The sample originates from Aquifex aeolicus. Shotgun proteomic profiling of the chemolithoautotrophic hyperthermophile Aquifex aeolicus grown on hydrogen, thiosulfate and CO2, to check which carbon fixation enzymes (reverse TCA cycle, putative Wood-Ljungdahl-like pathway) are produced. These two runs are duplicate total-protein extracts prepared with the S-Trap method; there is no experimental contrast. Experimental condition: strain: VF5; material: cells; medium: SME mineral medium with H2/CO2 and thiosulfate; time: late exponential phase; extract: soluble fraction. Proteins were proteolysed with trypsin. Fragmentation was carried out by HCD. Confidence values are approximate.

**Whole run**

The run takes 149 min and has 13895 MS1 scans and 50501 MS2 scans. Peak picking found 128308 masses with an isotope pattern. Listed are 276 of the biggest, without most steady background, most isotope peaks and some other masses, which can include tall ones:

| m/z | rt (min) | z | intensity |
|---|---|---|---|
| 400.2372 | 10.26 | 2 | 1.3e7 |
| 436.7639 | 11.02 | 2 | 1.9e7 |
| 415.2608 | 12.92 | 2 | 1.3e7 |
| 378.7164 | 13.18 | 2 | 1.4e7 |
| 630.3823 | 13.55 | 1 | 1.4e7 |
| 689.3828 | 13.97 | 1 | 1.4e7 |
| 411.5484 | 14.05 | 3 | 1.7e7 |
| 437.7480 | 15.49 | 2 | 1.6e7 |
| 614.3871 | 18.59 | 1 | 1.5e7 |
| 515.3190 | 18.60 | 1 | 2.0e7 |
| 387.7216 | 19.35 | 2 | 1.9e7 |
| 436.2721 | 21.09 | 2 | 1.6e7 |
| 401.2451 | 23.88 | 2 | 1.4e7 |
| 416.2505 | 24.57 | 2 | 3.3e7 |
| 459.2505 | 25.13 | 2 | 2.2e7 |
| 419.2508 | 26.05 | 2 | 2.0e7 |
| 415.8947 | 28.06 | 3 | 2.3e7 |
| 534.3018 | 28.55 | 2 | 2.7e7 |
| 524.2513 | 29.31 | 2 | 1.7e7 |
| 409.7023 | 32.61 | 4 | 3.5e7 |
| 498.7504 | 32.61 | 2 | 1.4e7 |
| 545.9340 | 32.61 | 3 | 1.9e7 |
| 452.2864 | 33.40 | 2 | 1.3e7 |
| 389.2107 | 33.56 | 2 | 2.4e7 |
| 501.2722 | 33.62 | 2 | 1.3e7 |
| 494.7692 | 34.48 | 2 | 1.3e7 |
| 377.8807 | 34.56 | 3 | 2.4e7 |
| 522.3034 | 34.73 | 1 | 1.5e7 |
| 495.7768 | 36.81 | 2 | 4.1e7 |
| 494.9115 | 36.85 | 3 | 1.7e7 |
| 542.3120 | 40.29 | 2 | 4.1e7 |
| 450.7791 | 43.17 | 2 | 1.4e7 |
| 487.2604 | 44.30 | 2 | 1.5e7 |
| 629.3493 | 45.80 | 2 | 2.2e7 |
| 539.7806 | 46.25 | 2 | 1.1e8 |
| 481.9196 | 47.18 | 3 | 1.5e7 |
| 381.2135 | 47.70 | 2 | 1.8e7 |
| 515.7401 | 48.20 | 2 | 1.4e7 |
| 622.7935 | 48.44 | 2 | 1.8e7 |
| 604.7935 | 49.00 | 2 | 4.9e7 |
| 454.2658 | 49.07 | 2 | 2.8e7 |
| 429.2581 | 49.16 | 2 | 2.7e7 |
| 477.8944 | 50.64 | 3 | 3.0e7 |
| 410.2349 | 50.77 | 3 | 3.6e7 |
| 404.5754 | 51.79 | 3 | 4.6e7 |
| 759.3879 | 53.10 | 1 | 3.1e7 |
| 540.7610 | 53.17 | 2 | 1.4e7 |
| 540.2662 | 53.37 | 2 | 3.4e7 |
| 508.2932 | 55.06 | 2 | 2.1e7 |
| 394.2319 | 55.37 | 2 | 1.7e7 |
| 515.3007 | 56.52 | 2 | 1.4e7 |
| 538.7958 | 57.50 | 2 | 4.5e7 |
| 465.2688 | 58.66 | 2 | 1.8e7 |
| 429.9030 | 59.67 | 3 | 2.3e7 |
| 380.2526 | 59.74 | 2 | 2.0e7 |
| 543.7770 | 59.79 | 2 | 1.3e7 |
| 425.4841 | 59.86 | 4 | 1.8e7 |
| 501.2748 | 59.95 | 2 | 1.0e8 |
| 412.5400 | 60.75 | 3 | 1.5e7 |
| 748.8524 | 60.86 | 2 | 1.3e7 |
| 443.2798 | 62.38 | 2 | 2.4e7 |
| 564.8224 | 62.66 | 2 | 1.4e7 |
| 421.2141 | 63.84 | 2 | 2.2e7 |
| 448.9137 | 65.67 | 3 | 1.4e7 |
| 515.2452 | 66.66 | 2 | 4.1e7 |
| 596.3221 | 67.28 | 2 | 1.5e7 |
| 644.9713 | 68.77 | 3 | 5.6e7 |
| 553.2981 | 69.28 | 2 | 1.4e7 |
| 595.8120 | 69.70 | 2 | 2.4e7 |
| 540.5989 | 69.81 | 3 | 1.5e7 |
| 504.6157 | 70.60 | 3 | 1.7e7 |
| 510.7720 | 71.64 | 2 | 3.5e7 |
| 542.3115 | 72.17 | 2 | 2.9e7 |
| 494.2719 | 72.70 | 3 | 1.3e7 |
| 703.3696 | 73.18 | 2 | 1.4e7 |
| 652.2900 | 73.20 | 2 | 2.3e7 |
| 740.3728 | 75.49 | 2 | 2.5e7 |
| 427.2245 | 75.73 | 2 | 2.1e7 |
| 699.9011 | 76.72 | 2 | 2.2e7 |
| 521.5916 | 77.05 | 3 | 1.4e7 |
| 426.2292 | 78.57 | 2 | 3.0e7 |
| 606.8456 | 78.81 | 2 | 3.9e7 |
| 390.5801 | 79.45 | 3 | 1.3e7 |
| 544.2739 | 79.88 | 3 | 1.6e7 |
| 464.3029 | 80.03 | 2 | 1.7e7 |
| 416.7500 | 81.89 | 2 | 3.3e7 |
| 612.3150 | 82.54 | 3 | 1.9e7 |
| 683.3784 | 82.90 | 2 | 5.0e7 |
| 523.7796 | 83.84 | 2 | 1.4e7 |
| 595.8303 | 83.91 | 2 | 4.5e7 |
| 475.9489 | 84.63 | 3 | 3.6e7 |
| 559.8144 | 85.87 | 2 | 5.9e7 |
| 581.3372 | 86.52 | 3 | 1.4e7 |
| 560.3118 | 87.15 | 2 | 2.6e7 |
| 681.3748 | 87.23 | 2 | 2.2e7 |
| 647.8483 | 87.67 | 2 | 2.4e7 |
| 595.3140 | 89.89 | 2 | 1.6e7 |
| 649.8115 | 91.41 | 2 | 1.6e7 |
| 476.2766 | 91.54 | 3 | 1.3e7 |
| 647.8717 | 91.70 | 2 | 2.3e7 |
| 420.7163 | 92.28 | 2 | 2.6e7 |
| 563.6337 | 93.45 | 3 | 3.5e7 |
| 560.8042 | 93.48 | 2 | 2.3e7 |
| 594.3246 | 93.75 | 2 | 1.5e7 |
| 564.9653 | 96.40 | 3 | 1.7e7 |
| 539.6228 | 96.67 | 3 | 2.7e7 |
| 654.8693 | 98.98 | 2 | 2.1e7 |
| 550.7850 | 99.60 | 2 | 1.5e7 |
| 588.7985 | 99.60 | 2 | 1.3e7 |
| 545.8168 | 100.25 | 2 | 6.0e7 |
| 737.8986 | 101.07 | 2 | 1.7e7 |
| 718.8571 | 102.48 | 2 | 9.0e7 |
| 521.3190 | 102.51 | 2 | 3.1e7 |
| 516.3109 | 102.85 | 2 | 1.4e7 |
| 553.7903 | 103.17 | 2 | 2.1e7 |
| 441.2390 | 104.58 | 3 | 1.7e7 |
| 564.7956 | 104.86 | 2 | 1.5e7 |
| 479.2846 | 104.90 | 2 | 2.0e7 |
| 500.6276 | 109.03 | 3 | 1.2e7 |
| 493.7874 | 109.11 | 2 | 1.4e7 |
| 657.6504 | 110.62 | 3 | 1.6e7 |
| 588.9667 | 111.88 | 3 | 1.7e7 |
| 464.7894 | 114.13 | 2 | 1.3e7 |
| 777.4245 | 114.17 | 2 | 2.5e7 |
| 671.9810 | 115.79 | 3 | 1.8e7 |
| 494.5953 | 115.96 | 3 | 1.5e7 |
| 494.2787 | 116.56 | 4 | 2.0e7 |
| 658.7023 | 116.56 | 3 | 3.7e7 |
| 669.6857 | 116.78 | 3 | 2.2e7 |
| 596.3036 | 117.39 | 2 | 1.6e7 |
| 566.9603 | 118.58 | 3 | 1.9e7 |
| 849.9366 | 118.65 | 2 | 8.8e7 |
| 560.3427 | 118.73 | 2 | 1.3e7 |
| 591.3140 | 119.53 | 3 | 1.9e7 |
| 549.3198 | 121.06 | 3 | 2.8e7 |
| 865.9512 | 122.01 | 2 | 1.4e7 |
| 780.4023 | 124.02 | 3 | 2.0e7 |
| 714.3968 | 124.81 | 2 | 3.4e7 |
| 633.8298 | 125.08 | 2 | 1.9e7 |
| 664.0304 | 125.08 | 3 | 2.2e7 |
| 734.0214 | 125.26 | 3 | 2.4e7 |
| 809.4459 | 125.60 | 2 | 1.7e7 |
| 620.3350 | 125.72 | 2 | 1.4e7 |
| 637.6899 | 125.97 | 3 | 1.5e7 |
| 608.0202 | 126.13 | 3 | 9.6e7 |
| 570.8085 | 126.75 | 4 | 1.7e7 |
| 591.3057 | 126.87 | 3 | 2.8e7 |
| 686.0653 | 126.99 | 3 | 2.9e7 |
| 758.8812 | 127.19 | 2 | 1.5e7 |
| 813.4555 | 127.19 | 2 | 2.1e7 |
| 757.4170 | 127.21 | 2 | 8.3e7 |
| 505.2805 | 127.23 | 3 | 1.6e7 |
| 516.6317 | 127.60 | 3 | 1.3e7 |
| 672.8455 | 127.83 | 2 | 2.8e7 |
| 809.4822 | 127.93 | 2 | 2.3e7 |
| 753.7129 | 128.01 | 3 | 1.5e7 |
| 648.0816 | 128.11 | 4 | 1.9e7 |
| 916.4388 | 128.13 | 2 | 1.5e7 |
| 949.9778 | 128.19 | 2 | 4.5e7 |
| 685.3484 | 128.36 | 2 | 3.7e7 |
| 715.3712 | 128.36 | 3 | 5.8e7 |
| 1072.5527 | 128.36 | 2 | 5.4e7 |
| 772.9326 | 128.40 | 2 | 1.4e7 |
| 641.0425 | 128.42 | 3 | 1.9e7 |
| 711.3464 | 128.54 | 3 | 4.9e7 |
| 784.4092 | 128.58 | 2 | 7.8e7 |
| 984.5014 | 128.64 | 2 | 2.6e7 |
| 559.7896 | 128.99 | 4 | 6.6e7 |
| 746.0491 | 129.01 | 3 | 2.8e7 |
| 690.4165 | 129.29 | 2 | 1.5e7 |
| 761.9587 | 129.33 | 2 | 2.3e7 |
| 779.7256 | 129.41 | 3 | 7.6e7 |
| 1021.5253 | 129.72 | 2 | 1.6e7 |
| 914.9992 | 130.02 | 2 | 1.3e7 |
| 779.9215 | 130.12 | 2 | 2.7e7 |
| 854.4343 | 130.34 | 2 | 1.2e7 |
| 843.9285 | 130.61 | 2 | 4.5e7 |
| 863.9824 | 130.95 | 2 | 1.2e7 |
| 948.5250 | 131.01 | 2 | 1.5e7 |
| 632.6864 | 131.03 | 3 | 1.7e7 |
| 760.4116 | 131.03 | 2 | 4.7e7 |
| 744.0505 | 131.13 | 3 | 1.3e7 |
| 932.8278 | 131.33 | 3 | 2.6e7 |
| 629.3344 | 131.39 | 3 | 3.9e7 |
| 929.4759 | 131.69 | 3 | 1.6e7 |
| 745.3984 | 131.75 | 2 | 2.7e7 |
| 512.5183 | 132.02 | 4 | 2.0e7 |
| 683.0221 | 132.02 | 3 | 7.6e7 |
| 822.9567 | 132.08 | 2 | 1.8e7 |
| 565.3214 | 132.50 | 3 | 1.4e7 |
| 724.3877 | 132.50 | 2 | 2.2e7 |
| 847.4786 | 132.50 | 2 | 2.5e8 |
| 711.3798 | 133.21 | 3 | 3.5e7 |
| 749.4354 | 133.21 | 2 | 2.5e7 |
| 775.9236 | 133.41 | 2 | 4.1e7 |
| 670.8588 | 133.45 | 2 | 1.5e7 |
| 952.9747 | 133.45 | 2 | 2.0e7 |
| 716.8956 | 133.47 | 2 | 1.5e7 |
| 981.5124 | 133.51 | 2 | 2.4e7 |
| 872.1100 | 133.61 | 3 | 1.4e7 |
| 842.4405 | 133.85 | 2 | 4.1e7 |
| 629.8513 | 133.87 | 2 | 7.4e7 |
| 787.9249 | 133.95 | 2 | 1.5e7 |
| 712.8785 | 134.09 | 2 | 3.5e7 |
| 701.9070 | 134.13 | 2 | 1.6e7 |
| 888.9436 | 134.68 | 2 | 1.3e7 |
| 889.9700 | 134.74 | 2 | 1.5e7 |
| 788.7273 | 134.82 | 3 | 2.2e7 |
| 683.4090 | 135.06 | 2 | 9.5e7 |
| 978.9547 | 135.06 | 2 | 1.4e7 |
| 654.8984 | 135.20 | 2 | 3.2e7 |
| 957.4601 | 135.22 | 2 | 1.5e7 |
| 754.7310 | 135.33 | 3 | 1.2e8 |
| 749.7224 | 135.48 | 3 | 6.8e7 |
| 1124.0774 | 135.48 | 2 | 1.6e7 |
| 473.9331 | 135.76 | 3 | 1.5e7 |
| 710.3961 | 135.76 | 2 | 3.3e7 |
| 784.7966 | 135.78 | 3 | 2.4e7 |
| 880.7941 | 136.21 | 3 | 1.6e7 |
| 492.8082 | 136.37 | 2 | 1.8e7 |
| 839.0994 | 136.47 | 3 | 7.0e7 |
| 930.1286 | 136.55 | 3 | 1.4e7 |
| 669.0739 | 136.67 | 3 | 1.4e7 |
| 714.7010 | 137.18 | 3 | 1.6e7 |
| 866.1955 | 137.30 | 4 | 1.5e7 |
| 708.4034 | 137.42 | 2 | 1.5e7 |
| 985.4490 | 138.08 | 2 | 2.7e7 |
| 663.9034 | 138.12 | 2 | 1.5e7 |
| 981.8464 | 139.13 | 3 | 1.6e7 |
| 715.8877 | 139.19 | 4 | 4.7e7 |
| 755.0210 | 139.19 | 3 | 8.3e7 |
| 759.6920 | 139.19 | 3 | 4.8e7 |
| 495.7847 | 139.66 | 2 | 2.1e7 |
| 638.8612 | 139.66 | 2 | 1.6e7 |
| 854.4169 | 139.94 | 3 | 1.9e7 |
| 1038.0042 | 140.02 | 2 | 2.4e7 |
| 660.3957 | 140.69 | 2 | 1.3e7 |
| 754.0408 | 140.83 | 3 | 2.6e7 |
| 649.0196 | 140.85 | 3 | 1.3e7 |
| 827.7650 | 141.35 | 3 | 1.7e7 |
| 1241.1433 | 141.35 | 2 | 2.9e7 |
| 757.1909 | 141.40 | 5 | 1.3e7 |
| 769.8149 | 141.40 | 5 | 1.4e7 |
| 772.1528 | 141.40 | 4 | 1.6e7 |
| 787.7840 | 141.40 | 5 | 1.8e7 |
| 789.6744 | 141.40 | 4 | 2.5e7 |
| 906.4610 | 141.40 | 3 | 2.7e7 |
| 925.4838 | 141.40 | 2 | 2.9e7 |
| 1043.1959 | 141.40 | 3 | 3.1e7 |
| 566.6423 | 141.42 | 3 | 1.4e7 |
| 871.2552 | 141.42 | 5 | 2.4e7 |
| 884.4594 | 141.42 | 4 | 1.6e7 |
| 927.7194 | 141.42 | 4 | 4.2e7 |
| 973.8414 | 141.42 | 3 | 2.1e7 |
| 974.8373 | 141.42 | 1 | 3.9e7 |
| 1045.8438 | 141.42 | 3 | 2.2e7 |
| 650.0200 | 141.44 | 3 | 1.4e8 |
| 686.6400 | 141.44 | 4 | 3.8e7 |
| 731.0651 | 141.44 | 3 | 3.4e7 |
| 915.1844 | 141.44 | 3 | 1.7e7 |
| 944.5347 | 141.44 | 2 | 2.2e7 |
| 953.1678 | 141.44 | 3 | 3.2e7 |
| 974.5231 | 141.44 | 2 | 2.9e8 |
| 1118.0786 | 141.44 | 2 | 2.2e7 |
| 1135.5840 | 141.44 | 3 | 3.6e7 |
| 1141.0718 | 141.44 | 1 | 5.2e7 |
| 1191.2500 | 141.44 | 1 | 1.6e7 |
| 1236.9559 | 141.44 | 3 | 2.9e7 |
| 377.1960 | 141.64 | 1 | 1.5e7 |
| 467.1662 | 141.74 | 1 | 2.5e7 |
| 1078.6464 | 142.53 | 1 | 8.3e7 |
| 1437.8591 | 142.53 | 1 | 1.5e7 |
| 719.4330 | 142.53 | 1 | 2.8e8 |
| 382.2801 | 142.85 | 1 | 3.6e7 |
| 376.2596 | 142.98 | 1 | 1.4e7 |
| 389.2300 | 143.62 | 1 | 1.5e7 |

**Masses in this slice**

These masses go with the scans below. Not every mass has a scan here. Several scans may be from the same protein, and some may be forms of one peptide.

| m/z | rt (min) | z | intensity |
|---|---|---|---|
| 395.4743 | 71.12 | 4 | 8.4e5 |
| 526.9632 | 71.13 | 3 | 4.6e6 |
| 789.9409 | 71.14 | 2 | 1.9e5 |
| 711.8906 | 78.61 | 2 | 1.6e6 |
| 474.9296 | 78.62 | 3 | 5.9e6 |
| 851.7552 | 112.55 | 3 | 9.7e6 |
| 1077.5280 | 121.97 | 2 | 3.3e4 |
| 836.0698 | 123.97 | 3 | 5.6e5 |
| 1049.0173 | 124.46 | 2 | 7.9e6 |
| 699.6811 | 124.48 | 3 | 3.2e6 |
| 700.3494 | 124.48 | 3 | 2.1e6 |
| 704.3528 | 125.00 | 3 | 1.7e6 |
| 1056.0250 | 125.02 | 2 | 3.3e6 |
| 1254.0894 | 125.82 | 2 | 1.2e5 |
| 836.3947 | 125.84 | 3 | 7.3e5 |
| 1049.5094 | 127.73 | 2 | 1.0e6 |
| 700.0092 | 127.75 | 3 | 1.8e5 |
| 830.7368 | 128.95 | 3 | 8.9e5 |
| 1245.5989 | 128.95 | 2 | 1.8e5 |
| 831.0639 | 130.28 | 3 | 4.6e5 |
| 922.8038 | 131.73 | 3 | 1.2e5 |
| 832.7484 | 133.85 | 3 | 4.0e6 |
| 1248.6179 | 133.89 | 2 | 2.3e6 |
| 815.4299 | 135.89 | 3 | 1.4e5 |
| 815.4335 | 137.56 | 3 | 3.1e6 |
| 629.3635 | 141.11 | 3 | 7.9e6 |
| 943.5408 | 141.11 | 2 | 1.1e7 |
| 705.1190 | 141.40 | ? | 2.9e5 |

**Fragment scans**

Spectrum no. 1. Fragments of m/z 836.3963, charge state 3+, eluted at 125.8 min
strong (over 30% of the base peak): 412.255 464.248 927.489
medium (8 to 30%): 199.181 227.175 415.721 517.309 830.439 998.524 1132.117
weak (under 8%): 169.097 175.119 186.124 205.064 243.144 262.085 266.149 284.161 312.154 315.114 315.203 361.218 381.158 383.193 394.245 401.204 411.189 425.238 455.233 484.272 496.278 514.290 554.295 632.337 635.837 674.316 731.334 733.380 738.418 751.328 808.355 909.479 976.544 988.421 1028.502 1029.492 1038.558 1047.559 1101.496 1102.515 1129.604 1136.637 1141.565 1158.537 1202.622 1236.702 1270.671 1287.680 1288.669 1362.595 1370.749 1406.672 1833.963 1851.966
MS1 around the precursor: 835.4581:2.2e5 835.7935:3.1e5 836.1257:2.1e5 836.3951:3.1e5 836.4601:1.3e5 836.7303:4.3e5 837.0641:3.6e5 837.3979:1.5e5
Peptide: ILESAC[Carbamidomethyl]GPC[Carbamidomethyl]IGM[Oxidation]GFAPPTN[Deamidated]GVSVR
Est. probability: 0.99
Also possible: none found
Protein: Aconitate hydratase A (aco, O67656)
Annotation:
y(1) 175.119
y(3) 361.218
y(5) 517.309
y(6) 632.337
y(7) 733.380
y(8) 830.439
y(8)^2 415.721
y(9) 927.489
y(9)^2 464.248
y(10) 998.524
y(12) 1202.622
y(14) 1406.672
b(2) 227.175
b(5) 514.290
b(6) 674.316
b(7) 731.334
b(9) 988.421
b(10) 1101.496
b(11) 1158.537
b(13) 1362.595
y(9)-18 909.479
b(4)-18 425.238
b(5)-18 496.278
a(2) 199.181
internal AP 169.097
internal GM[Oxidation] 205.064
internal GM[Oxidation]G 262.085
internal APP 266.149
internal C[Carbamidomethyl]GP 315.114
internal LESA 401.204
internal PPTN[Deamidated] 411.189

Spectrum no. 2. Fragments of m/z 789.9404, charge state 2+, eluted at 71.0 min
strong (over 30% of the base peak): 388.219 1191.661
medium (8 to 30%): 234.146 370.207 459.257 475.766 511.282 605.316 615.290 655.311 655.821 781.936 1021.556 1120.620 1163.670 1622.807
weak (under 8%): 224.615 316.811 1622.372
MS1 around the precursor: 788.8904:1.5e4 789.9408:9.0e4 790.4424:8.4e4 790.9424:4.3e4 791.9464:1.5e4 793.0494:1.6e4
Peptide: RVHPDVVFAVAPGSK
Est. probability: 0.90
Also possible: none found
Protein: Aconitate hydratase A (aco, O67656)
Annotation:
y(2) 234.146
y(4) 388.219
y(5) 459.257
b(5) 605.316
b(8)^2 475.766
b(9) 1021.556
b(9)^2 511.282
b(10) 1120.620
b(11) 1191.661
y(4)-18 370.207
a(11) 1163.670

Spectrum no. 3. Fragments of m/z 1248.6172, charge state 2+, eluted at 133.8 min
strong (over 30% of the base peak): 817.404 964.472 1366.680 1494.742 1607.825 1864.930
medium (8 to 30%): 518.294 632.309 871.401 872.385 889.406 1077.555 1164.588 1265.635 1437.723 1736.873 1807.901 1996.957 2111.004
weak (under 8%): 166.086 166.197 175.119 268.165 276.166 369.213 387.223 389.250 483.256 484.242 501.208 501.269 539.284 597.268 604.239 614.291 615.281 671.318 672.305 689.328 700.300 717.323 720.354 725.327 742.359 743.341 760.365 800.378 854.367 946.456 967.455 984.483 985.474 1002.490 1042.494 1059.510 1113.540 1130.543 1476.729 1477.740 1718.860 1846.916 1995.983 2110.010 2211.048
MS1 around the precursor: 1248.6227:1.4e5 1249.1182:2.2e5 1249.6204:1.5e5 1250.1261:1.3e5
Peptide: ATITNMGAELGATTSIFPSDEITR
Est. probability: 0.99
Also possible: none found
Protein: Aconitate hydratase A (aco, O67656)
Annotation:
y(1) 175.119
y(2) 276.166
y(3) 389.250
y(4) 518.294
y(6) 720.354
y(7) 817.404
y(8) 964.472
y(9) 1077.555
y(10) 1164.588
y(11) 1265.635
y(12) 1366.680
y(13) 1437.723
y(14) 1494.742
y(15) 1607.825
y(16) 1736.873
y(17) 1807.901
y(18) 1864.930
y(19) 1995.983
y(20) 2110.010
y(21) 2211.048
b(4) 387.223
b(5) 501.269
b(6) 632.309
b(7) 689.328
b(8) 760.365
b(9) 889.406
b(10) 1002.490
b(11) 1059.510
b(12) 1130.543
y(7)-17 800.378
y(8)-18 946.456
y(14)-18 1476.729
y(16)-18 1718.860
b(3)-18 268.165
b(4)-18 369.213
b(5)-18 483.256
b(5)-17 484.242
b(6)-18 614.291
b(6)-17 615.281
b(7)-18 671.318
b(7)-17 672.305
b(8)-18 742.359
b(8)-17 743.341
b(9)-18 871.401
b(9)-17 872.385
b(10)-18 984.483
b(11)-17 1042.494
y(14)-18 13C 1477.740

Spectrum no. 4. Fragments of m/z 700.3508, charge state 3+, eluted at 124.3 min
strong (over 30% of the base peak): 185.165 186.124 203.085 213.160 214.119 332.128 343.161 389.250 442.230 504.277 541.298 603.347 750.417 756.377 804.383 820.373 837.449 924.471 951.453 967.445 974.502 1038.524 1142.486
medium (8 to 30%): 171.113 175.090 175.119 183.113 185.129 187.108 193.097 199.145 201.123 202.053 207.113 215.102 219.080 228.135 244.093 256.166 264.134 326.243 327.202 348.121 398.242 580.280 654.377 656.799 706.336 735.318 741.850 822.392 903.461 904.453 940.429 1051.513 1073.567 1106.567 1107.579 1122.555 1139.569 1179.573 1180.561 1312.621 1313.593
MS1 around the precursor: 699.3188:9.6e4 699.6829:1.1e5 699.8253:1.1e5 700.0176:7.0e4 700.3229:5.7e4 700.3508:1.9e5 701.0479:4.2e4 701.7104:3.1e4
Peptide: VDQVVIGSC[Carbamidomethyl]TNSSFVDLTR isolated at M+2
Est. probability: 0.99
Also possible: none found
Protein: Aconitate hydratase A (aco, O67656)
Annotation:
y(1) 175.119
y(3) 389.250
y(4) 504.277
y(5) 603.347
y(6) 750.417
y(7) 837.449
y(8) 924.471
y(9) 1038.524
y(10) 1139.569
b(2) 215.102
b(3) 343.161
b(4) 442.230
b(5) 541.298
b(6) 654.377
y(3)-18^2 186.124
y(10)-17 1122.555
a(2) 187.108
internal QVV 327.202

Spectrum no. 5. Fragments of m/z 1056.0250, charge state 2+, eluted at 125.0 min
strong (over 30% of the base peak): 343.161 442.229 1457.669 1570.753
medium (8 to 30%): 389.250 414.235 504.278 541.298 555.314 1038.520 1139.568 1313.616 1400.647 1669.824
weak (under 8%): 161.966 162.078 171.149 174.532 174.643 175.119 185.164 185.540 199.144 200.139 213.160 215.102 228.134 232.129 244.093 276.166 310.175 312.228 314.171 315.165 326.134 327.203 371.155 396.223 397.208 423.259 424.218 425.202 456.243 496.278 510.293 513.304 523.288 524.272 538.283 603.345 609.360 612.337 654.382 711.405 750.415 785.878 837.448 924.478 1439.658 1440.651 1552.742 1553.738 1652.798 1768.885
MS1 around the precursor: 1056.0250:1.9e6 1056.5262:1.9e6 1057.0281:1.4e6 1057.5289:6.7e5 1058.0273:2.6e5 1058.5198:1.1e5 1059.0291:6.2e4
Peptide: VDQVVIGSC[Propionamide]TNSSFVDLTR
Est. probability: 0.90
Also possible: none found
Protein: Aconitate hydratase A (aco, O67656)
Annotation:
y(1) 175.119
y(2) 276.166
y(3) 389.250
y(4) 504.278
y(5) 603.345
y(6) 750.415
y(7) 837.448
y(8) 924.478
y(9) 1038.520
y(10) 1139.568
y(11) 1313.616
y(12) 1400.647
y(13) 1457.669
y(14) 1570.753
y(14)^2 785.878
y(15) 1669.824
y(16) 1768.885
b(2) 215.102
b(3) 343.161
b(4) 442.229
b(5) 541.298
b(6) 654.382
b(7) 711.405
y(13)-18 1439.658
y(13)-17 1440.651
y(14)-18 1552.742
y(14)-17 1553.738
y(15)-17 1652.798
b(3)-17 326.134
b(4)-18 424.218
b(4)-17 425.202
b(5)-18 523.288
b(5)-17 524.272
a(3) 315.165
a(4) 414.235
a(5) 513.304
internal VV-28 171.149
internal VI-28 185.164
internal VV 199.144
internal QV-28 200.139
internal VI 213.160
internal QV 228.134
internal DQ 244.093
internal VVI 312.228
internal QVV 327.203

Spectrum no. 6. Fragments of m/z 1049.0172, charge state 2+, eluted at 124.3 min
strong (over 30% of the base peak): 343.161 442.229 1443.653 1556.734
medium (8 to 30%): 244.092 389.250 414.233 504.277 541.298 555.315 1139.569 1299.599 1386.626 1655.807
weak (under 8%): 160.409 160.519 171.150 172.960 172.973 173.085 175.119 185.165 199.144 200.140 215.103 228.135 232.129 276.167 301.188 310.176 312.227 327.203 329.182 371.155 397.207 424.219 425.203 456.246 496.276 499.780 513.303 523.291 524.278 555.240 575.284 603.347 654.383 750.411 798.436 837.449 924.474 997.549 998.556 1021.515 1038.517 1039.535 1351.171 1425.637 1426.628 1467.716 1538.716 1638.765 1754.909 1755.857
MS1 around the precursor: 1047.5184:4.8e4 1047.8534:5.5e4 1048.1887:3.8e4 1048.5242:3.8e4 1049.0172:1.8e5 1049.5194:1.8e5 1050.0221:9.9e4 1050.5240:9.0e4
Compared with scan 5, the neutral mass is about 14.02 Da lighter. Recurring here: that scan's y(3), y(4), y(5), y(6), y(7), y(8), y(9) and y(10). Shifted by that mass: that scan's y(11) to 1299.599, y(12) to 1386.626, y(13) to 1443.653, y(14) to 1556.734, y(15) to 1655.807.
Peptide: VDQVVIGSC[Carbamidomethyl]TNSSFVDLTR
Est. probability: 0.99
Also possible: none found
Protein: Aconitate hydratase A (aco, O67656)
Annotation:
y(1) 175.119
y(2) 276.167
y(3) 389.250
y(4) 504.277
y(5) 603.347
y(6) 750.411
y(7) 837.449
y(8) 924.474
y(9) 1038.517
y(10) 1139.569
y(11) 1299.599
y(12) 1386.626
y(13) 1443.653
y(14) 1556.734
y(15) 1655.807
b(2) 215.103
b(3) 343.161
b(4) 442.229
b(5) 541.298
b(6) 654.383
b(8) 798.436
y(13)-18 1425.637
y(13)-17 1426.628
y(14)-18 1538.716
y(15)-17 1638.765
b(4)-18 424.219
b(4)-17 425.203
b(5)-18 523.291
a(4) 414.233
a(5) 513.303
internal VV-28 171.150
internal VV 199.144
internal QV-28 200.140
internal QV 228.135
internal DQ 244.092
internal VVI 312.227
internal QVV 327.203

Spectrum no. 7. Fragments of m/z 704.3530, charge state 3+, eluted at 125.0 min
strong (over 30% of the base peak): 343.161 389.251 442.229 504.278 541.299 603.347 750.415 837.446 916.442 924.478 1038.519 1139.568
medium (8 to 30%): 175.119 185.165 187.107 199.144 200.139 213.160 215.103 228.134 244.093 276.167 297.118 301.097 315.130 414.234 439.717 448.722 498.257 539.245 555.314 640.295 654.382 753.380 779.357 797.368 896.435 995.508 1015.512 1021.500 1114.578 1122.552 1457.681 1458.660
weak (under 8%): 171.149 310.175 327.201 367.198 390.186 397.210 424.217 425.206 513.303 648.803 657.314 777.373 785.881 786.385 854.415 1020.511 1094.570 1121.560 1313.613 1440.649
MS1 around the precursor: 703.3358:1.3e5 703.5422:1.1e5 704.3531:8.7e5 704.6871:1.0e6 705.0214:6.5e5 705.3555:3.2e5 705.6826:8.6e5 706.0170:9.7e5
The same neutral mass as scan 5, at another charge and at about the same time. Recurring here: scan 5's y(6), y(7), y(8), y(9), y(10), y(11), y(13) and y(14)^2.
Peptide: VDQVVIGSC[Propionamide]TNSSFVDLTR
Est. probability: 0.90
Also possible: none found
Protein: Aconitate hydratase A (aco, O67656)
Annotation:
y(1) 175.119
y(2) 276.167
y(3) 389.251
y(4) 504.278
y(5) 603.347
y(6) 750.415
y(7) 837.446
y(8) 924.478
y(9) 1038.519
y(10) 1139.568
y(11) 1313.613
y(11)^2 657.314
y(13) 1457.681
y(14)^2 785.881
b(2) 215.103
b(3) 343.161
b(4) 442.229
b(5) 541.299
b(6) 654.382
y(6)-17^2 367.198
y(9)-18 1020.511
y(9)-17 1021.500
y(10)-18 1121.560
y(10)-17 1122.552
y(11)-17^2 648.803
y(13)-17 1440.649
y(14)-17^2 777.373
b(4)-18 424.217
b(4)-17 425.206
a(2) 187.107
a(4) 414.234
a(5) 513.303
internal VV-28 171.149
internal VI-28 185.165
internal VV 199.144
internal QV-28 200.139
internal VI 213.160
internal QV 228.134
internal DQ 244.093
internal QVV 327.201
y(14)^2 13C 786.385

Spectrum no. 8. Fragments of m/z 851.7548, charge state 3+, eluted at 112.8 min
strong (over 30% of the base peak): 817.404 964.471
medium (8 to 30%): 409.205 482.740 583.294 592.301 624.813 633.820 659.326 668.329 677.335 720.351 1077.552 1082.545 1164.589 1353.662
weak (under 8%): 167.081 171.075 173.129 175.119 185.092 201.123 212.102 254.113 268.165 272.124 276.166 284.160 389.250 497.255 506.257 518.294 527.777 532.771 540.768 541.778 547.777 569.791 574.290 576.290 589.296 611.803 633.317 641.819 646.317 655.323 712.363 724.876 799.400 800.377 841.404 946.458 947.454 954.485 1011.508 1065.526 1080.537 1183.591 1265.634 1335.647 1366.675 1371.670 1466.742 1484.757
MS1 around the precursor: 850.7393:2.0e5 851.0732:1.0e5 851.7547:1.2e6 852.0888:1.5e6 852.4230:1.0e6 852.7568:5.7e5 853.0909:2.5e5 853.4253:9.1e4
Peptide: ATITNM[Carbamidomethyl]GAELGATTSIFPSDEITR
Est. probability: 0.25
Also possible: [Carbamidomethyl]-ATITNMGAELGATTSIFPSDEITR, 0.25; ATITNMGAE[Carbamidomethyl]LGATTSIFPSDEITR, 0.15
Protein: Aconitate hydratase A (aco, O67656), if the peptide is right
Annotation for the first candidate:
y(1) 175.119
y(2) 276.166
y(3) 389.250
y(4) 518.294
y(5) 633.317
y(6) 720.351
y(7)^2 409.205
y(8) 964.471
y(8)^2 482.740
y(9) 1077.552
y(10) 1164.589
y(11) 1265.634
y(12) 1366.675
y(7)-18 799.400
y(7)-17 800.377
y(8)-18 946.458
y(8)-17 947.454
y(10)-17^2 574.290
y(11)-17^2 624.813
b(3)-18 268.165
internal PS-18 167.081
internal SI-28 173.129
internal PS 185.092
internal SI 201.123

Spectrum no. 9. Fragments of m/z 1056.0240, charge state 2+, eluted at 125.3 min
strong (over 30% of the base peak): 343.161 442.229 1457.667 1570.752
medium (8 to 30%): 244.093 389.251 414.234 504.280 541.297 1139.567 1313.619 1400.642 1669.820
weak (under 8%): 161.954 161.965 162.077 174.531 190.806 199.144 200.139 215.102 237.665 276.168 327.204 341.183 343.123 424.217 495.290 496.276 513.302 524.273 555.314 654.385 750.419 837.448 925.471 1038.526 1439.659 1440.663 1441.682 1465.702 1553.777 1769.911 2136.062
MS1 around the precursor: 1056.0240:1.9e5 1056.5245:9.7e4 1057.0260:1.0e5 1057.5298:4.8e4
Same precursor as scan 5 and at about the same time. Recurring here: scan 5's y(7), y(9), y(10), y(11), y(12), y(13), y(14) and y(15).
Peptide: VDQVVIGSC[Propionamide]TNSSFVDLTR
Est. probability: 0.90
Also possible: none found
Protein: Aconitate hydratase A (aco, O67656)
Annotation:
y(2) 276.168
y(3) 389.251
y(4) 504.280
y(6) 750.419
y(7) 837.448
y(9) 1038.526
y(10) 1139.567
y(11) 1313.619
y(12) 1400.642
y(13) 1457.667
y(14) 1570.752
y(15) 1669.820
b(2) 215.102
b(3) 343.161
b(4) 442.229
b(5) 541.297
b(6) 654.385
y(13)-18 1439.659
y(13)-17 1440.663
b(4)-18 424.217
b(5)-17 524.273
a(4) 414.234
a(5) 513.302
internal VV 199.144
internal DQ 244.093
internal QVV 327.204

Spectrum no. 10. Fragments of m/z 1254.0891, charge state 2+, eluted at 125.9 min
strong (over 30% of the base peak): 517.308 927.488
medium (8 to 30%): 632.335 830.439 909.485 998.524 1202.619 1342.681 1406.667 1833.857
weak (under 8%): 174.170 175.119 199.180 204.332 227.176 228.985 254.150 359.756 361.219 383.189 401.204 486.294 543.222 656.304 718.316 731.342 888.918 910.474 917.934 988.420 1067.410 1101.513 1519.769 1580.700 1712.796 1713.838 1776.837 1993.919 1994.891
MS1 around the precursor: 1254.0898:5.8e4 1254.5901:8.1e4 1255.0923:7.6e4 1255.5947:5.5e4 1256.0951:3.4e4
The same neutral mass as scan 1, at another charge and at about the same time. Shared peaks include that scan's y(3), y(5), y(6), y(8), y(9), y(10), y(12) and y(14).
Peptide: ILESAC[Carbamidomethyl]GPC[Carbamidomethyl]IGM[Oxidation]GFAPPTN[Deamidated]GVSVR
Est. probability: 0.99
Also possible: none found
Protein: Aconitate hydratase A (aco, O67656)
Annotation:
y(1) 175.119
y(3) 361.219
y(5) 517.308
y(6) 632.335
y(8) 830.439
y(9) 927.488
y(10) 998.524
y(12) 1202.619
y(14) 1406.667
y(15) 1519.769
y(17) 1776.837
y(17)^2 888.918
y(18) 1833.857
y(19) 1993.919
b(2) 227.176
b(7) 731.342
b(9) 988.420
b(10) 1101.513
b(15) 1580.700
y(9)-18 909.485
y(9)-17 910.474
y(14)-64 1342.681
b(6)-18 656.304
a(2) 199.180
internal LESA 401.204

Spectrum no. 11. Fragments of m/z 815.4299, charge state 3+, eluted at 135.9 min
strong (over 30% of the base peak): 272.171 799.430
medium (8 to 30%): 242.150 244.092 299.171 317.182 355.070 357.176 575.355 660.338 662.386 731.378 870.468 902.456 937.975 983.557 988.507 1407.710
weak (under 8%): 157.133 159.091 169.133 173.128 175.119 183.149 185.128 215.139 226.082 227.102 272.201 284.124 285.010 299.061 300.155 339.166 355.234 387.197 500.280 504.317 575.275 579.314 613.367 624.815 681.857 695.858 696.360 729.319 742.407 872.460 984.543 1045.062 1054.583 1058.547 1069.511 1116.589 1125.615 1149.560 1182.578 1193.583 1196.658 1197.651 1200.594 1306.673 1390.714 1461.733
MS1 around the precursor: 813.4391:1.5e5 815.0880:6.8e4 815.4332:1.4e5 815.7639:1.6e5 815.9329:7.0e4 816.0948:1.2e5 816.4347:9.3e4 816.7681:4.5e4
Peptide: KVYLASPETC[Carbamidomethyl]VAAAIAGEIIDPR
Est. probability: 0.99
Also possible: none found
Protein: Aconitate hydratase A (aco, O67656)
Annotation:
y(1) 175.119
y(2) 272.171
y(3) 387.197
y(4) 500.280
y(5) 613.367
y(6) 742.407
y(7) 799.430
y(8) 870.468
y(9) 983.557
y(10) 1054.583
y(11) 1125.615
y(12) 1196.658
b(4) 504.317
b(5) 575.355
b(6) 662.386
b(10) 1149.560
b(10)^2 575.275
b(11)^2 624.815
b(12)^2 660.338
b(13) 1390.714
b(13)^2 695.858
b(14) 1461.733
b(14)^2 731.378
internal LA-28 157.133
internal LA 185.128
internal PE 227.102
internal VAA 242.150
internal GEI 300.155
b(13)^2 13C 696.360
y(12) 13C 1197.651

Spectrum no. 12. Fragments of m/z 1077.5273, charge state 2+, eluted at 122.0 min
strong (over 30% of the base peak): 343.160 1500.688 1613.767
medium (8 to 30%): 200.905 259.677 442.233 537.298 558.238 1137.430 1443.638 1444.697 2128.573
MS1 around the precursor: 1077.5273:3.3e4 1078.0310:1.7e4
Peptide: VDQVVIGSC[Carbamidomethyl]TNSSFVD[Carbamidomethyl]LTR
Est. probability: 0.35
Also possible: none found
Protein: Aconitate hydratase A (aco, O67656), if the peptide is right
Annotation:
y(12) 1443.638
y(13) 1500.688
y(14) 1613.767
b(3) 343.160
b(4) 442.233

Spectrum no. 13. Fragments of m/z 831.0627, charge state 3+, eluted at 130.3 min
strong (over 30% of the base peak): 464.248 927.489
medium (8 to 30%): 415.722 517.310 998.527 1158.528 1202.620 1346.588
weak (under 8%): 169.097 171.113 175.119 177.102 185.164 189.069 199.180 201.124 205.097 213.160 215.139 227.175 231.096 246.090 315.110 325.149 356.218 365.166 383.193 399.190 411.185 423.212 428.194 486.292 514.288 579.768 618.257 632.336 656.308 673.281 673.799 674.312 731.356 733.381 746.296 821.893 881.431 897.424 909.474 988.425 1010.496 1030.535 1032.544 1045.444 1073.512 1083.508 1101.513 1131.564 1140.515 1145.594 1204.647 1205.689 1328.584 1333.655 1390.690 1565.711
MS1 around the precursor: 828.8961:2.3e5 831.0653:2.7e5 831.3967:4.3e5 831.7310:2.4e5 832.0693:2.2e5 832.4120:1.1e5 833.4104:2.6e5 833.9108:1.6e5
Compared with scan 10, the neutral mass is about 16.00 Da lighter. The peaks in common include scan 10's b(9), b(10), y(1), y(5), y(6), y(9), y(10) and y(12). Moved by the same mass: scan 10's y(14) to 1390.690.
Peptide: ILESAC[Carbamidomethyl]GPC[Carbamidomethyl]IGMGFAPPTN[Deamidated]GVSVR
Est. probability: 0.99
Also possible: none found
Protein: Aconitate hydratase A (aco, O67656)
Annotation:
y(1) 175.119
y(5) 517.310
y(6) 632.336
y(7) 733.381
y(8)^2 415.722
y(9) 927.489
y(9)^2 464.248
y(10) 998.527
y(11) 1145.594
y(12) 1202.620
y(13) 1333.655
y(14) 1390.690
b(2) 227.175
b(3) 356.218
b(5) 514.288
b(6) 674.312
b(9) 988.425
b(10) 1101.513
b(11) 1158.528
b(13) 1346.588
y(9)-18 909.474
b(6)-18 656.308
b(11)-18 1140.515
b(13)-18 1328.584
a(2) 199.180
a(5) 486.292
a(10) 1073.512
internal AP 169.097
internal IG 171.113
internal GF-28 177.102
internal GM 189.069
internal GF 205.097
internal GMG 246.090
internal C[Carbamidomethyl]GP 315.110
internal PPTN[Deamidated] 411.185
internal GPC[Carbamidomethyl]I 428.194

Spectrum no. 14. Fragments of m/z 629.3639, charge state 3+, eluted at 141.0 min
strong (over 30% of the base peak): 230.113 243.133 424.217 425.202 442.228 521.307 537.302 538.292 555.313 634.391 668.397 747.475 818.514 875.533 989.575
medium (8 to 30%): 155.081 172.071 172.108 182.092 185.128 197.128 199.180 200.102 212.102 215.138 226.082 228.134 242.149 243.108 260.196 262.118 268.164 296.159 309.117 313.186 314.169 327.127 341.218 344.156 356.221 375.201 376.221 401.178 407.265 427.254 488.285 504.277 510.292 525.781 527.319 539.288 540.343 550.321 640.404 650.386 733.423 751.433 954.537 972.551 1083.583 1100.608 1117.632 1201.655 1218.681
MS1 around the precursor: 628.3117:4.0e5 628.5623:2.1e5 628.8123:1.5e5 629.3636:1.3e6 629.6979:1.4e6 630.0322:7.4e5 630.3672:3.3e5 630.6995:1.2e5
Peptide: QALELITQNGALLNFLK
Est. probability: 0.99
Also possible: none found
Protein: Aconitate hydratase A (aco, O67656)
Annotation:
y(2) 260.196
y(3) 407.265
y(4) 521.307
y(5) 634.391
y(6) 747.475
y(7) 818.514
y(8) 875.533
y(9) 989.575
y(10) 1117.632
y(11) 1218.681
b(2) 200.102
b(3) 313.186
b(4) 442.228
b(5) 555.313
b(6) 668.397
y(4)-17 504.277
y(9)-17 972.551
y(10)-17 1100.608
y(11)-17 1201.655
b(2)-18 182.092
b(3)-17 296.159
b(4)-18 424.217
b(4)-17 425.202
b(5)-18 537.302
b(6)-18 650.386
b(7)-18 751.433
a(2) 172.108
a(5) 527.319
a(6) 640.404
internal NG 172.071
internal AL 185.128
internal IT-18 197.128
internal TQ-18 212.102
internal IT 215.138
internal LN 228.134
internal TQ 230.113
internal GAL 242.149
internal QN 243.108
internal LE 243.133
internal NF 262.118
internal ALE 314.169
internal LLN 341.218
internal TQN 344.156
internal LNF 375.201
internal TQNG 401.178
internal ALEL 427.254
internal LLNF 488.285

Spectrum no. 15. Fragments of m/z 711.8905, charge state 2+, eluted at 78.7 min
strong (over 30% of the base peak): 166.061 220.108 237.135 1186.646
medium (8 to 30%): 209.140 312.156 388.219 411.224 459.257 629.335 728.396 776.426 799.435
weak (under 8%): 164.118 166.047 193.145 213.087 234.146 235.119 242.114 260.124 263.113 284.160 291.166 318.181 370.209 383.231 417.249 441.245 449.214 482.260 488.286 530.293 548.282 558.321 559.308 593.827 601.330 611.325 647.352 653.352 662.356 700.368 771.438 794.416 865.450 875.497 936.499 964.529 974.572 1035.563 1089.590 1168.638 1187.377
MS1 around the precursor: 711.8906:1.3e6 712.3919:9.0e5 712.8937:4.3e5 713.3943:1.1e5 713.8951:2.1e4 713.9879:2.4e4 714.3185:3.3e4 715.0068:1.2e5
Against scan 2, the neutral mass is about 156.10 Da lighter. Recurring here: that scan's y(2), y(4) and y(5). Shifted by that mass: scan 2's b(5) to 449.214 (b(4) here), b(9) to 865.450 (b(8) here), b(10) to 964.529 (b(9) here), b(11) to 1035.563 (b(10) here).
Peptide: VHPDVVFAVAPGSK
Est. probability: 0.99
Also possible: none found
Protein: Aconitate hydratase A (aco, O67656)
Annotation:
y(2) 234.146
y(3) 291.166
y(4) 388.219
y(5) 459.257
y(6) 558.321
y(8) 776.426
y(9) 875.497
y(10) 974.572
y(11) 1089.590
y(12) 1186.646
y(12)^2 593.827
y(13)^2 662.356
b(2) 237.135
b(4) 449.214
b(5) 548.282
b(6) 647.352
b(7) 794.416
b(8) 865.450
b(9) 964.529
b(10) 1035.563
y(4)-18 370.209
y(5)-18 441.245
y(12)-18 1168.638
y(13)-18^2 653.352
b(6)-18 629.335
a(2) 209.140
internal PD 213.087
internal HP 235.119
internal PGS 242.114
internal PDV 312.156
internal VFA 318.181
internal PDVV 411.224
internal VVFA 417.249

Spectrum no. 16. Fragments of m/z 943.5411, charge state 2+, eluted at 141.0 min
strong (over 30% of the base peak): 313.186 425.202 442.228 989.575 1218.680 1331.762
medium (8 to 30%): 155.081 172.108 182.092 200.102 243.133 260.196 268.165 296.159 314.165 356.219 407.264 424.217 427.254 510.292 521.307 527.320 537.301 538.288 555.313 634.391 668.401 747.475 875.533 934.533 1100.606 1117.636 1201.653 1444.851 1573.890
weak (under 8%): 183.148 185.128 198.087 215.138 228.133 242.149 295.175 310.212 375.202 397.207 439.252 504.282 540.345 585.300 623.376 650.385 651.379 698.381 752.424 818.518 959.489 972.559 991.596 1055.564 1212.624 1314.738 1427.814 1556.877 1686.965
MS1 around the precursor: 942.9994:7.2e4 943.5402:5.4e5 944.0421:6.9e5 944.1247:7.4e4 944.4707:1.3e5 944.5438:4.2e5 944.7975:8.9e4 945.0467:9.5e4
Same neutral mass as scan 14, at another charge and at about the same time. Recurring here: scan 14's y(4), y(5), y(6), y(7), y(8), y(9), y(10) and y(11).
Peptide: QALELITQNGALLNFLK
Est. probability: 0.99
Also possible: none found
Protein: Aconitate hydratase A (aco, O67656)
Annotation:
y(2) 260.196
y(3) 407.264
y(4) 521.307
y(5) 634.391
y(6) 747.475
y(7) 818.518
y(8) 875.533
y(9) 989.575
y(10) 1117.636
y(11) 1218.680
y(12) 1331.762
y(13) 1444.851
y(14) 1573.890
y(15) 1686.965
b(2) 200.102
b(3) 313.186
b(4) 442.228
b(5) 555.313
b(6) 668.401
y(4)-17 504.282
y(10)-17 1100.606
y(11)-17 1201.653
y(12)-17 1314.738
y(13)-17 1427.814
y(14)-17 1556.877
b(2)-18 182.092
b(3)-18 295.175
b(3)-17 296.159
b(4)-18 424.217
b(4)-17 425.202
b(5)-18 537.301
b(5)-17 538.288
b(6)-18 650.385
b(7)-17 752.424
a(2) 172.108
a(5) 527.320
prec-18^2 934.533
internal AL 185.128
internal IT 215.138
internal LN 228.133
internal GAL 242.149
internal LE 243.133
internal LEL 356.219
internal LNF 375.202
internal ALEL 427.254

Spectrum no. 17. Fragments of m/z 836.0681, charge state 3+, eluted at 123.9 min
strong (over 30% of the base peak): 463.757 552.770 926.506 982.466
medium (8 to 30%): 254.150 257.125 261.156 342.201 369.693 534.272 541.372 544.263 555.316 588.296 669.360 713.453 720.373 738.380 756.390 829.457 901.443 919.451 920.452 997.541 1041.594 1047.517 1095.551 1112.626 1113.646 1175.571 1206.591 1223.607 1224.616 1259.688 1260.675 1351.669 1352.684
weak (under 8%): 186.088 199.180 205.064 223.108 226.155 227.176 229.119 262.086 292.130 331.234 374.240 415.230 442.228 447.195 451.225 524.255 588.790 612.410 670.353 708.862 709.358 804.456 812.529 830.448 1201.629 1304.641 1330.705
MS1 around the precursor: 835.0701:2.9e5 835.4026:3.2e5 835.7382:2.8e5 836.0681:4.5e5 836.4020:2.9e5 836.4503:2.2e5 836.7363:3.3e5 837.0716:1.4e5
Against scan 10, the neutral mass is about 0.98 Da lighter. The peaks in common include that scan's b(2). Shifted by that mass: scan 10's y(8) to 829.457, y(9) to 926.506, y(10) to 997.541, y(12) to 1201.629.
Peptide: ILESAC[Carbamidomethyl]GPC[Carbamidomethyl]IGM[Oxidation]GFAPPTNGVSVR
Est. probability: 0.60
Also possible: none found
Protein: Aconitate hydratase A (aco, O67656), if the peptide is right
Annotation:
y(8) 829.457
y(8)^2 415.230
y(9) 926.506
y(9)^2 463.757
y(10) 997.541
y(12) 1201.629
b(2) 227.176
a(2) 199.180
internal GM[Oxidation]G 262.086
Probably mixed in: IDLAM[Oxidation]ANDVTAPLAIK (2+), giving b(2) 229.119, y(3) 331.234, b(3) 342.201, y(5) 541.372, y(6) 612.410, y(7) 713.453, y(8) 812.529, y(10) 1041.594, y(11) 1112.626, y(13) 1330.705

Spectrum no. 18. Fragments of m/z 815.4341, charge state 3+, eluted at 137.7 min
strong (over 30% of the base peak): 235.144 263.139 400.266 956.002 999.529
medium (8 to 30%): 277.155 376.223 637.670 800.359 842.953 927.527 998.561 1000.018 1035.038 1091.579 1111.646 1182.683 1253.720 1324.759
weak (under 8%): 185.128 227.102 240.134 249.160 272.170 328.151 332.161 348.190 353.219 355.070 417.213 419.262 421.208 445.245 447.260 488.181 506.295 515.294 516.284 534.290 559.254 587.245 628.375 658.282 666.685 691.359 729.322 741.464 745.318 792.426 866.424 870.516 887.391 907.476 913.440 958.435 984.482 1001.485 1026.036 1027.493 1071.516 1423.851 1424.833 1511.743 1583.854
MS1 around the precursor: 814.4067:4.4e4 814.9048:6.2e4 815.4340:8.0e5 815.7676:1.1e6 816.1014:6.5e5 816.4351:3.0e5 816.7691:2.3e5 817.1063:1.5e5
Peptide: VYLASPETC[Carbamidomethyl]VAAAIAGEIIDPRK
Est. probability: 0.99
Also possible: none found
Protein: Aconitate hydratase A (aco, O67656)
Annotation:
y(3) 400.266
y(4) 515.294
y(5) 628.375
y(6) 741.464
y(8) 927.527
y(9) 998.561
y(10) 1111.646
y(11) 1182.683
y(12) 1253.720
y(13) 1324.759
y(15) 1583.854
y(15)^2 792.426
y(16)^2 842.953
y(17)^2 907.476
y(18)^2 956.002
y(20)^2 1035.038
y(21)^2 1091.579
b(2) 263.139
b(3) 376.223
b(4) 447.260
b(5) 534.290
y(20)-18^2 1026.036
b(5)-18 516.284
a(2) 235.144
a(4) 419.262
a(5) 506.295
internal LA 185.128
internal PE 227.102
internal YL-28 249.160
internal YL 277.155
internal PET 328.151
internal YLA 348.190
internal PETC[Carbamidomethyl] 488.181
internal PETC[Carbamidomethyl]V 587.245
internal PETC[Carbamidomethyl]VA 658.282

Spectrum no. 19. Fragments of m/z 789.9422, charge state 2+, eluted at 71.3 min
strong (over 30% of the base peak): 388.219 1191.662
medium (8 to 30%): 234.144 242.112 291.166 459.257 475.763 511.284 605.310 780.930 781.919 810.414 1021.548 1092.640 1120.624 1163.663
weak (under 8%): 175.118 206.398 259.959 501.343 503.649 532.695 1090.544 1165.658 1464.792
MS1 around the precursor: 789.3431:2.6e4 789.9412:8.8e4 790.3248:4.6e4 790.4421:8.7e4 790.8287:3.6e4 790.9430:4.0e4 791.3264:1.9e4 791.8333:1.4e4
Same precursor as scan 2 and at about the same time. Shared peaks include scan 2's b(8)^2, b(9), b(9)^2, b(10), b(11), y(2), y(4) and y(5).
Peptide: RVHPDVVFAVAPGSK
Est. probability: 0.99
Also possible: none found
Protein: Aconitate hydratase A (aco, O67656)
Annotation:
y(2) 234.144
y(3) 291.166
y(4) 388.219
y(5) 459.257
b(5) 605.310
b(8)^2 475.763
b(9) 1021.548
b(9)^2 511.284
b(10) 1120.624
b(11) 1191.662
a(11) 1163.663
prec-18^2 780.930
internal PGS 242.112

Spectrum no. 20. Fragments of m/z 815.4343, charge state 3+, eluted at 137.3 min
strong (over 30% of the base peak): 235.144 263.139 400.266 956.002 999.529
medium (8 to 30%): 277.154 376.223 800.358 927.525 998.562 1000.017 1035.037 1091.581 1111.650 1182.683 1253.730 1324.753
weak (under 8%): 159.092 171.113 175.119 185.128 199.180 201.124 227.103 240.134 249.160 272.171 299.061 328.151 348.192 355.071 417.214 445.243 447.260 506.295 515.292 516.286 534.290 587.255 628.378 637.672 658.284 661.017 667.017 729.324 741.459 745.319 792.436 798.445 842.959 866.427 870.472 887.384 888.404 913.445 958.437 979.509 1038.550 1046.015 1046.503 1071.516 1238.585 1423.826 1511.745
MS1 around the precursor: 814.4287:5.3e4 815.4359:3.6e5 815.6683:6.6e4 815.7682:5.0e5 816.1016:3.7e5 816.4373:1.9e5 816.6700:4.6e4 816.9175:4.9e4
The same precursor as scan 18 and at about the same time. Shared peaks include scan 18's y(11), y(12), y(13), y(15)^2, y(16)^2, y(18)^2, y(20)^2 and y(21)^2.
Peptide: VYLASPETC[Carbamidomethyl]VAAAIAGEIIDPRK
Est. probability: 0.99
Also possible: none found
Protein: Aconitate hydratase A (aco, O67656)
Annotation:
y(3) 400.266
y(4) 515.292
y(5) 628.378
y(6) 741.459
y(8) 927.525
y(9) 998.562
y(10) 1111.650
y(11) 1182.683
y(12) 1253.730
y(13) 1324.753
y(14) 1423.826
y(15)^2 792.436
y(16)^2 842.959
y(18)^2 956.002
y(19)^2 999.529
y(20)^2 1035.037
y(21)^2 1091.581
b(2) 263.139
b(3) 376.223
b(4) 447.260
b(5) 534.290
b(5)-18 516.286
a(2) 235.144
a(5) 506.295
internal VA 171.113
internal LA 185.128
internal PE 227.103
internal YL-28 249.160
internal YL 277.154
internal PET 328.151
internal YLA 348.192
internal PETC[Carbamidomethyl]VA 658.284

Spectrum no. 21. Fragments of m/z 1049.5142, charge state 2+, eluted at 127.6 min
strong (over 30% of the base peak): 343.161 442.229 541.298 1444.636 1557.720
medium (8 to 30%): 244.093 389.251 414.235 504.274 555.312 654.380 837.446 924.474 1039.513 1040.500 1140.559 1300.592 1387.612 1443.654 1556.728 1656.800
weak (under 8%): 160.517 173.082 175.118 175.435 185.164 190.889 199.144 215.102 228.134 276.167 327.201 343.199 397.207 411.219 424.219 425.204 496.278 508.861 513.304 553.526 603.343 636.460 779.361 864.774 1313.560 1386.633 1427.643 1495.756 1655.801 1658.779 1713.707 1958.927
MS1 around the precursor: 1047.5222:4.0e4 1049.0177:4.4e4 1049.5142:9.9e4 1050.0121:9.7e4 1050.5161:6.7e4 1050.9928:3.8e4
Against scan 6, the neutral mass is about 0.99 Da heavier. Shared peaks include that scan's b(6), y(1), y(2), y(3), y(4), y(5), y(7) and y(8). Shifted by that mass: scan 6's y(9) to 1039.513, y(10) to 1140.559, y(11) to 1300.592, y(12) to 1387.612, y(13) to 1444.636.
Peptide: VDQVVIGSC[Carbamidomethyl]TN[Deamidated]SSFVDLTR
Est. probability: 0.99
Also possible: none found
Protein: Aconitate hydratase A (aco, O67656)
Annotation:
y(1) 175.118
y(2) 276.167
y(3) 389.251
y(4) 504.274
y(5) 603.343
y(7) 837.446
y(8) 924.474
y(9) 1039.513
y(10) 1140.559
y(11) 1300.592
y(12) 1387.612
y(13) 1444.636
y(14) 1557.720
y(14)^2 779.361
y(15) 1656.800
b(2) 215.102
b(3) 343.161
b(4) 442.229
b(5) 541.298
b(6) 654.380
b(4)-18 424.219
b(4)-17 425.204
a(4) 414.235
a(5) 513.304
prec-18^2 1040.500
internal VV 199.144
internal QV 228.134
internal DQ 244.093
internal QVV 327.201

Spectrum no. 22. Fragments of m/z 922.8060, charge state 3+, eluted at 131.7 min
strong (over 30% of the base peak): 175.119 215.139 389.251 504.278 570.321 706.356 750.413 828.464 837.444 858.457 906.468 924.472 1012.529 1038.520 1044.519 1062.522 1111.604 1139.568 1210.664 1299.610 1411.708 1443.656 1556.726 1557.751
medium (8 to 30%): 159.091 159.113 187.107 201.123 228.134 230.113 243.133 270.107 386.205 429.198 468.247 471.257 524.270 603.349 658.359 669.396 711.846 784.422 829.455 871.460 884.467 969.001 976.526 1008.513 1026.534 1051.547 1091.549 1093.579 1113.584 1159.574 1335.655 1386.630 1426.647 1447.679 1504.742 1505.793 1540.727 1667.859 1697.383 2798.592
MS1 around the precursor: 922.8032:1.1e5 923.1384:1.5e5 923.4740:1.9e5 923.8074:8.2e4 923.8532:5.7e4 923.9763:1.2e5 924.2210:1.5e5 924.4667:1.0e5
Relative to scan 6, this peptide measures about 669.38 Da heavier. Shared peaks include that scan's y(7), y(8), y(9), y(10), y(11), y(12), y(13) and y(14). Moved by the same mass: that scan's b(2) to 884.467 (b(8) here), b(3) to 1012.529 (b(9) here), b(4) to 1111.604 (b(10) here), b(5) to 1210.664 (b(11) here).
Peptide: EIEGIKVDQVVIGSC[Carbamidomethyl]TNSSFVDLTR
Est. probability: 0.99
Also possible: none found
Protein: Aconitate hydratase A (aco, O67656)
Annotation:
y(1) 175.119
y(3) 389.251
y(4) 504.278
y(5) 603.349
y(6) 750.413
y(7) 837.444
y(8) 924.472
y(9) 1038.520
y(10) 1139.568
y(11) 1299.610
y(12) 1386.630
y(13) 1443.656
y(14) 1556.726
b(2) 243.133
b(4) 429.198
b(8) 884.467
b(9) 1012.529
b(10) 1111.604
b(11) 1210.664
y(8)-18 906.468
b(5)-18 524.270
b(10)-18 1093.579
a(2) 215.139
internal QV 228.134
internal KVDQ 471.257

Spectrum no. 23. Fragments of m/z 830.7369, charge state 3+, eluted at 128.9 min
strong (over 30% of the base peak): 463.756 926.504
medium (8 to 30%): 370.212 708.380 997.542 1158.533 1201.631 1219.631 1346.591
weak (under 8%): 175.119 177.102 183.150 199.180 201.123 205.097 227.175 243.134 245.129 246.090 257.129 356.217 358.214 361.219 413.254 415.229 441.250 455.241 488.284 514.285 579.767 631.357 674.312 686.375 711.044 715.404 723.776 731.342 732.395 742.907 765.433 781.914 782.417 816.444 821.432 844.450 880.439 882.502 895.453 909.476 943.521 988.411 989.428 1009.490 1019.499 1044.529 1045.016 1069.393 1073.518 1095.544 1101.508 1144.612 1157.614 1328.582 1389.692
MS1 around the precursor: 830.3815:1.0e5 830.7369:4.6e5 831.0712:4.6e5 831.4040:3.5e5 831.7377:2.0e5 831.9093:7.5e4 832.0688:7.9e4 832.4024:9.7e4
Compared with scan 13, the neutral mass is about 0.98 Da lighter. Recurring here: scan 13's b(3), b(5), b(6), b(9), b(10), b(11), b(13) and y(1). Moved by the same mass, divided by the ion's charge: scan 13's y(6) to 631.357, y(7) to 732.395, y(8)^2 to 415.229, y(9) to 926.504, y(9)^2 to 463.756.
Peptide: ILESAC[Carbamidomethyl]GPC[Carbamidomethyl]IGMGFAPPTNGVSVR
Est. probability: 0.99
Also possible: none found
Protein: Aconitate hydratase A (aco, O67656)
Annotation:
y(1) 175.119
y(3) 361.219
y(6) 631.357
y(7) 732.395
y(8)^2 415.229
y(9) 926.504
y(9)^2 463.756
y(10) 997.542
y(11) 1144.612
y(12) 1201.631
y(14) 1389.692
y(17)^2 880.439
b(2) 227.175
b(3) 356.217
b(5) 514.285
b(6) 674.312
b(7) 731.342
b(9) 988.411
b(10) 1101.508
b(11) 1158.533
b(13) 1346.591
y(9)-17 909.476
y(9)-17^2 455.241
b(13)-18 1328.582
a(2) 199.180
a(10) 1073.518
internal GF-28 177.102
internal GF 205.097
internal LE 243.134
internal GMG 246.090

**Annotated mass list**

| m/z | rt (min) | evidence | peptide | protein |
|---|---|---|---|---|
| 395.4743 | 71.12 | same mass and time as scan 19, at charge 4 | RVHPDVVFAVAPGSK | aco |
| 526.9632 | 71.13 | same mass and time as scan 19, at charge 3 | RVHPDVVFAVAPGSK | aco |
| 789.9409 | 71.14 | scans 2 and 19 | RVHPDVVFAVAPGSK | aco |
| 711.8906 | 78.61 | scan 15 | VHPDVVFAVAPGSK | aco |
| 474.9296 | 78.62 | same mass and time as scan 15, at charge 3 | VHPDVVFAVAPGSK | aco |
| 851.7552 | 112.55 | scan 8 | ATITNM[Carbamidomethyl]GAELGATTSIFPSDEITR (only a guess) | aco, if the peptide is right |
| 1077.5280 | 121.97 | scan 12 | VDQVVIGSC[Carbamidomethyl]TNSSFVD[Carbamidomethyl]LTR (only a guess) | aco, if the peptide is right |
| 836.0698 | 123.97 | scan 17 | ILESAC[Carbamidomethyl]GPC[Carbamidomethyl]IGM[Oxidation]GFAPPTNGVSVR (uncertain) | aco, if the peptide is right |
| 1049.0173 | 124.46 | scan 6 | VDQVVIGSC[Carbamidomethyl]TNSSFVDLTR | aco |
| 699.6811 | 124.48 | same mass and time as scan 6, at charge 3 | VDQVVIGSC[Carbamidomethyl]TNSSFVDLTR | aco |
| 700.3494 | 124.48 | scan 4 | VDQVVIGSC[Carbamidomethyl]TNSSFVDLTR isolated at M+2 | aco |
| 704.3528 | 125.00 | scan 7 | VDQVVIGSC[Propionamide]TNSSFVDLTR | aco |
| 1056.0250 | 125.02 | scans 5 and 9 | VDQVVIGSC[Propionamide]TNSSFVDLTR | aco |
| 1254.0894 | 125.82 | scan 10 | ILESAC[Carbamidomethyl]GPC[Carbamidomethyl]IGM[Oxidation]GFAPPTN[Deamidated]GVSVR | aco |
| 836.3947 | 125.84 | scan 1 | ILESAC[Carbamidomethyl]GPC[Carbamidomethyl]IGM[Oxidation]GFAPPTN[Deamidated]GVSVR | aco |
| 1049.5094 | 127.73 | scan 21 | VDQVVIGSC[Carbamidomethyl]TN[Deamidated]SSFVDLTR | aco |
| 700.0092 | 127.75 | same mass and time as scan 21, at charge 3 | VDQVVIGSC[Carbamidomethyl]TN[Deamidated]SSFVDLTR | aco |
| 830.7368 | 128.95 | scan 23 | ILESAC[Carbamidomethyl]GPC[Carbamidomethyl]IGMGFAPPTNGVSVR | aco |
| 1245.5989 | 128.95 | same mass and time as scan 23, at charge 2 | ILESAC[Carbamidomethyl]GPC[Carbamidomethyl]IGMGFAPPTNGVSVR | aco |
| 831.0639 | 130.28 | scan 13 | ILESAC[Carbamidomethyl]GPC[Carbamidomethyl]IGMGFAPPTN[Deamidated]GVSVR | aco |
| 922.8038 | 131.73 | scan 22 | EIEGIKVDQVVIGSC[Carbamidomethyl]TNSSFVDLTR | aco |
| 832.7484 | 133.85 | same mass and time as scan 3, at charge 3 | ATITNMGAELGATTSIFPSDEITR | aco |
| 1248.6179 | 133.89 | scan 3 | ATITNMGAELGATTSIFPSDEITR | aco |
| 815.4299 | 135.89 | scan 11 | KVYLASPETC[Carbamidomethyl]VAAAIAGEIIDPR | aco |
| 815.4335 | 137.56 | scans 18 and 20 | VYLASPETC[Carbamidomethyl]VAAAIAGEIIDPRK | aco |
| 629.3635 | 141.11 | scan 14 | QALELITQNGALLNFLK | aco |
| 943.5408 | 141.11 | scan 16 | QALELITQNGALLNFLK | aco |
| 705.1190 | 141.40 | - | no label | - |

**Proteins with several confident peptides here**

- Scans 1, 2, 3, 4, 5, 6, 7, 9, 10, 11, 13, 14, 15, 16, 18, 19, 20, 21, 22 and 23: 9 peptides of Aconitate hydratase A (aco, O67656). These scans cover residues 209-232, 284-308, 317-348, 353-376 and 392-415 of its 659 residues. Scans 8, 12 and 17 may belong here too.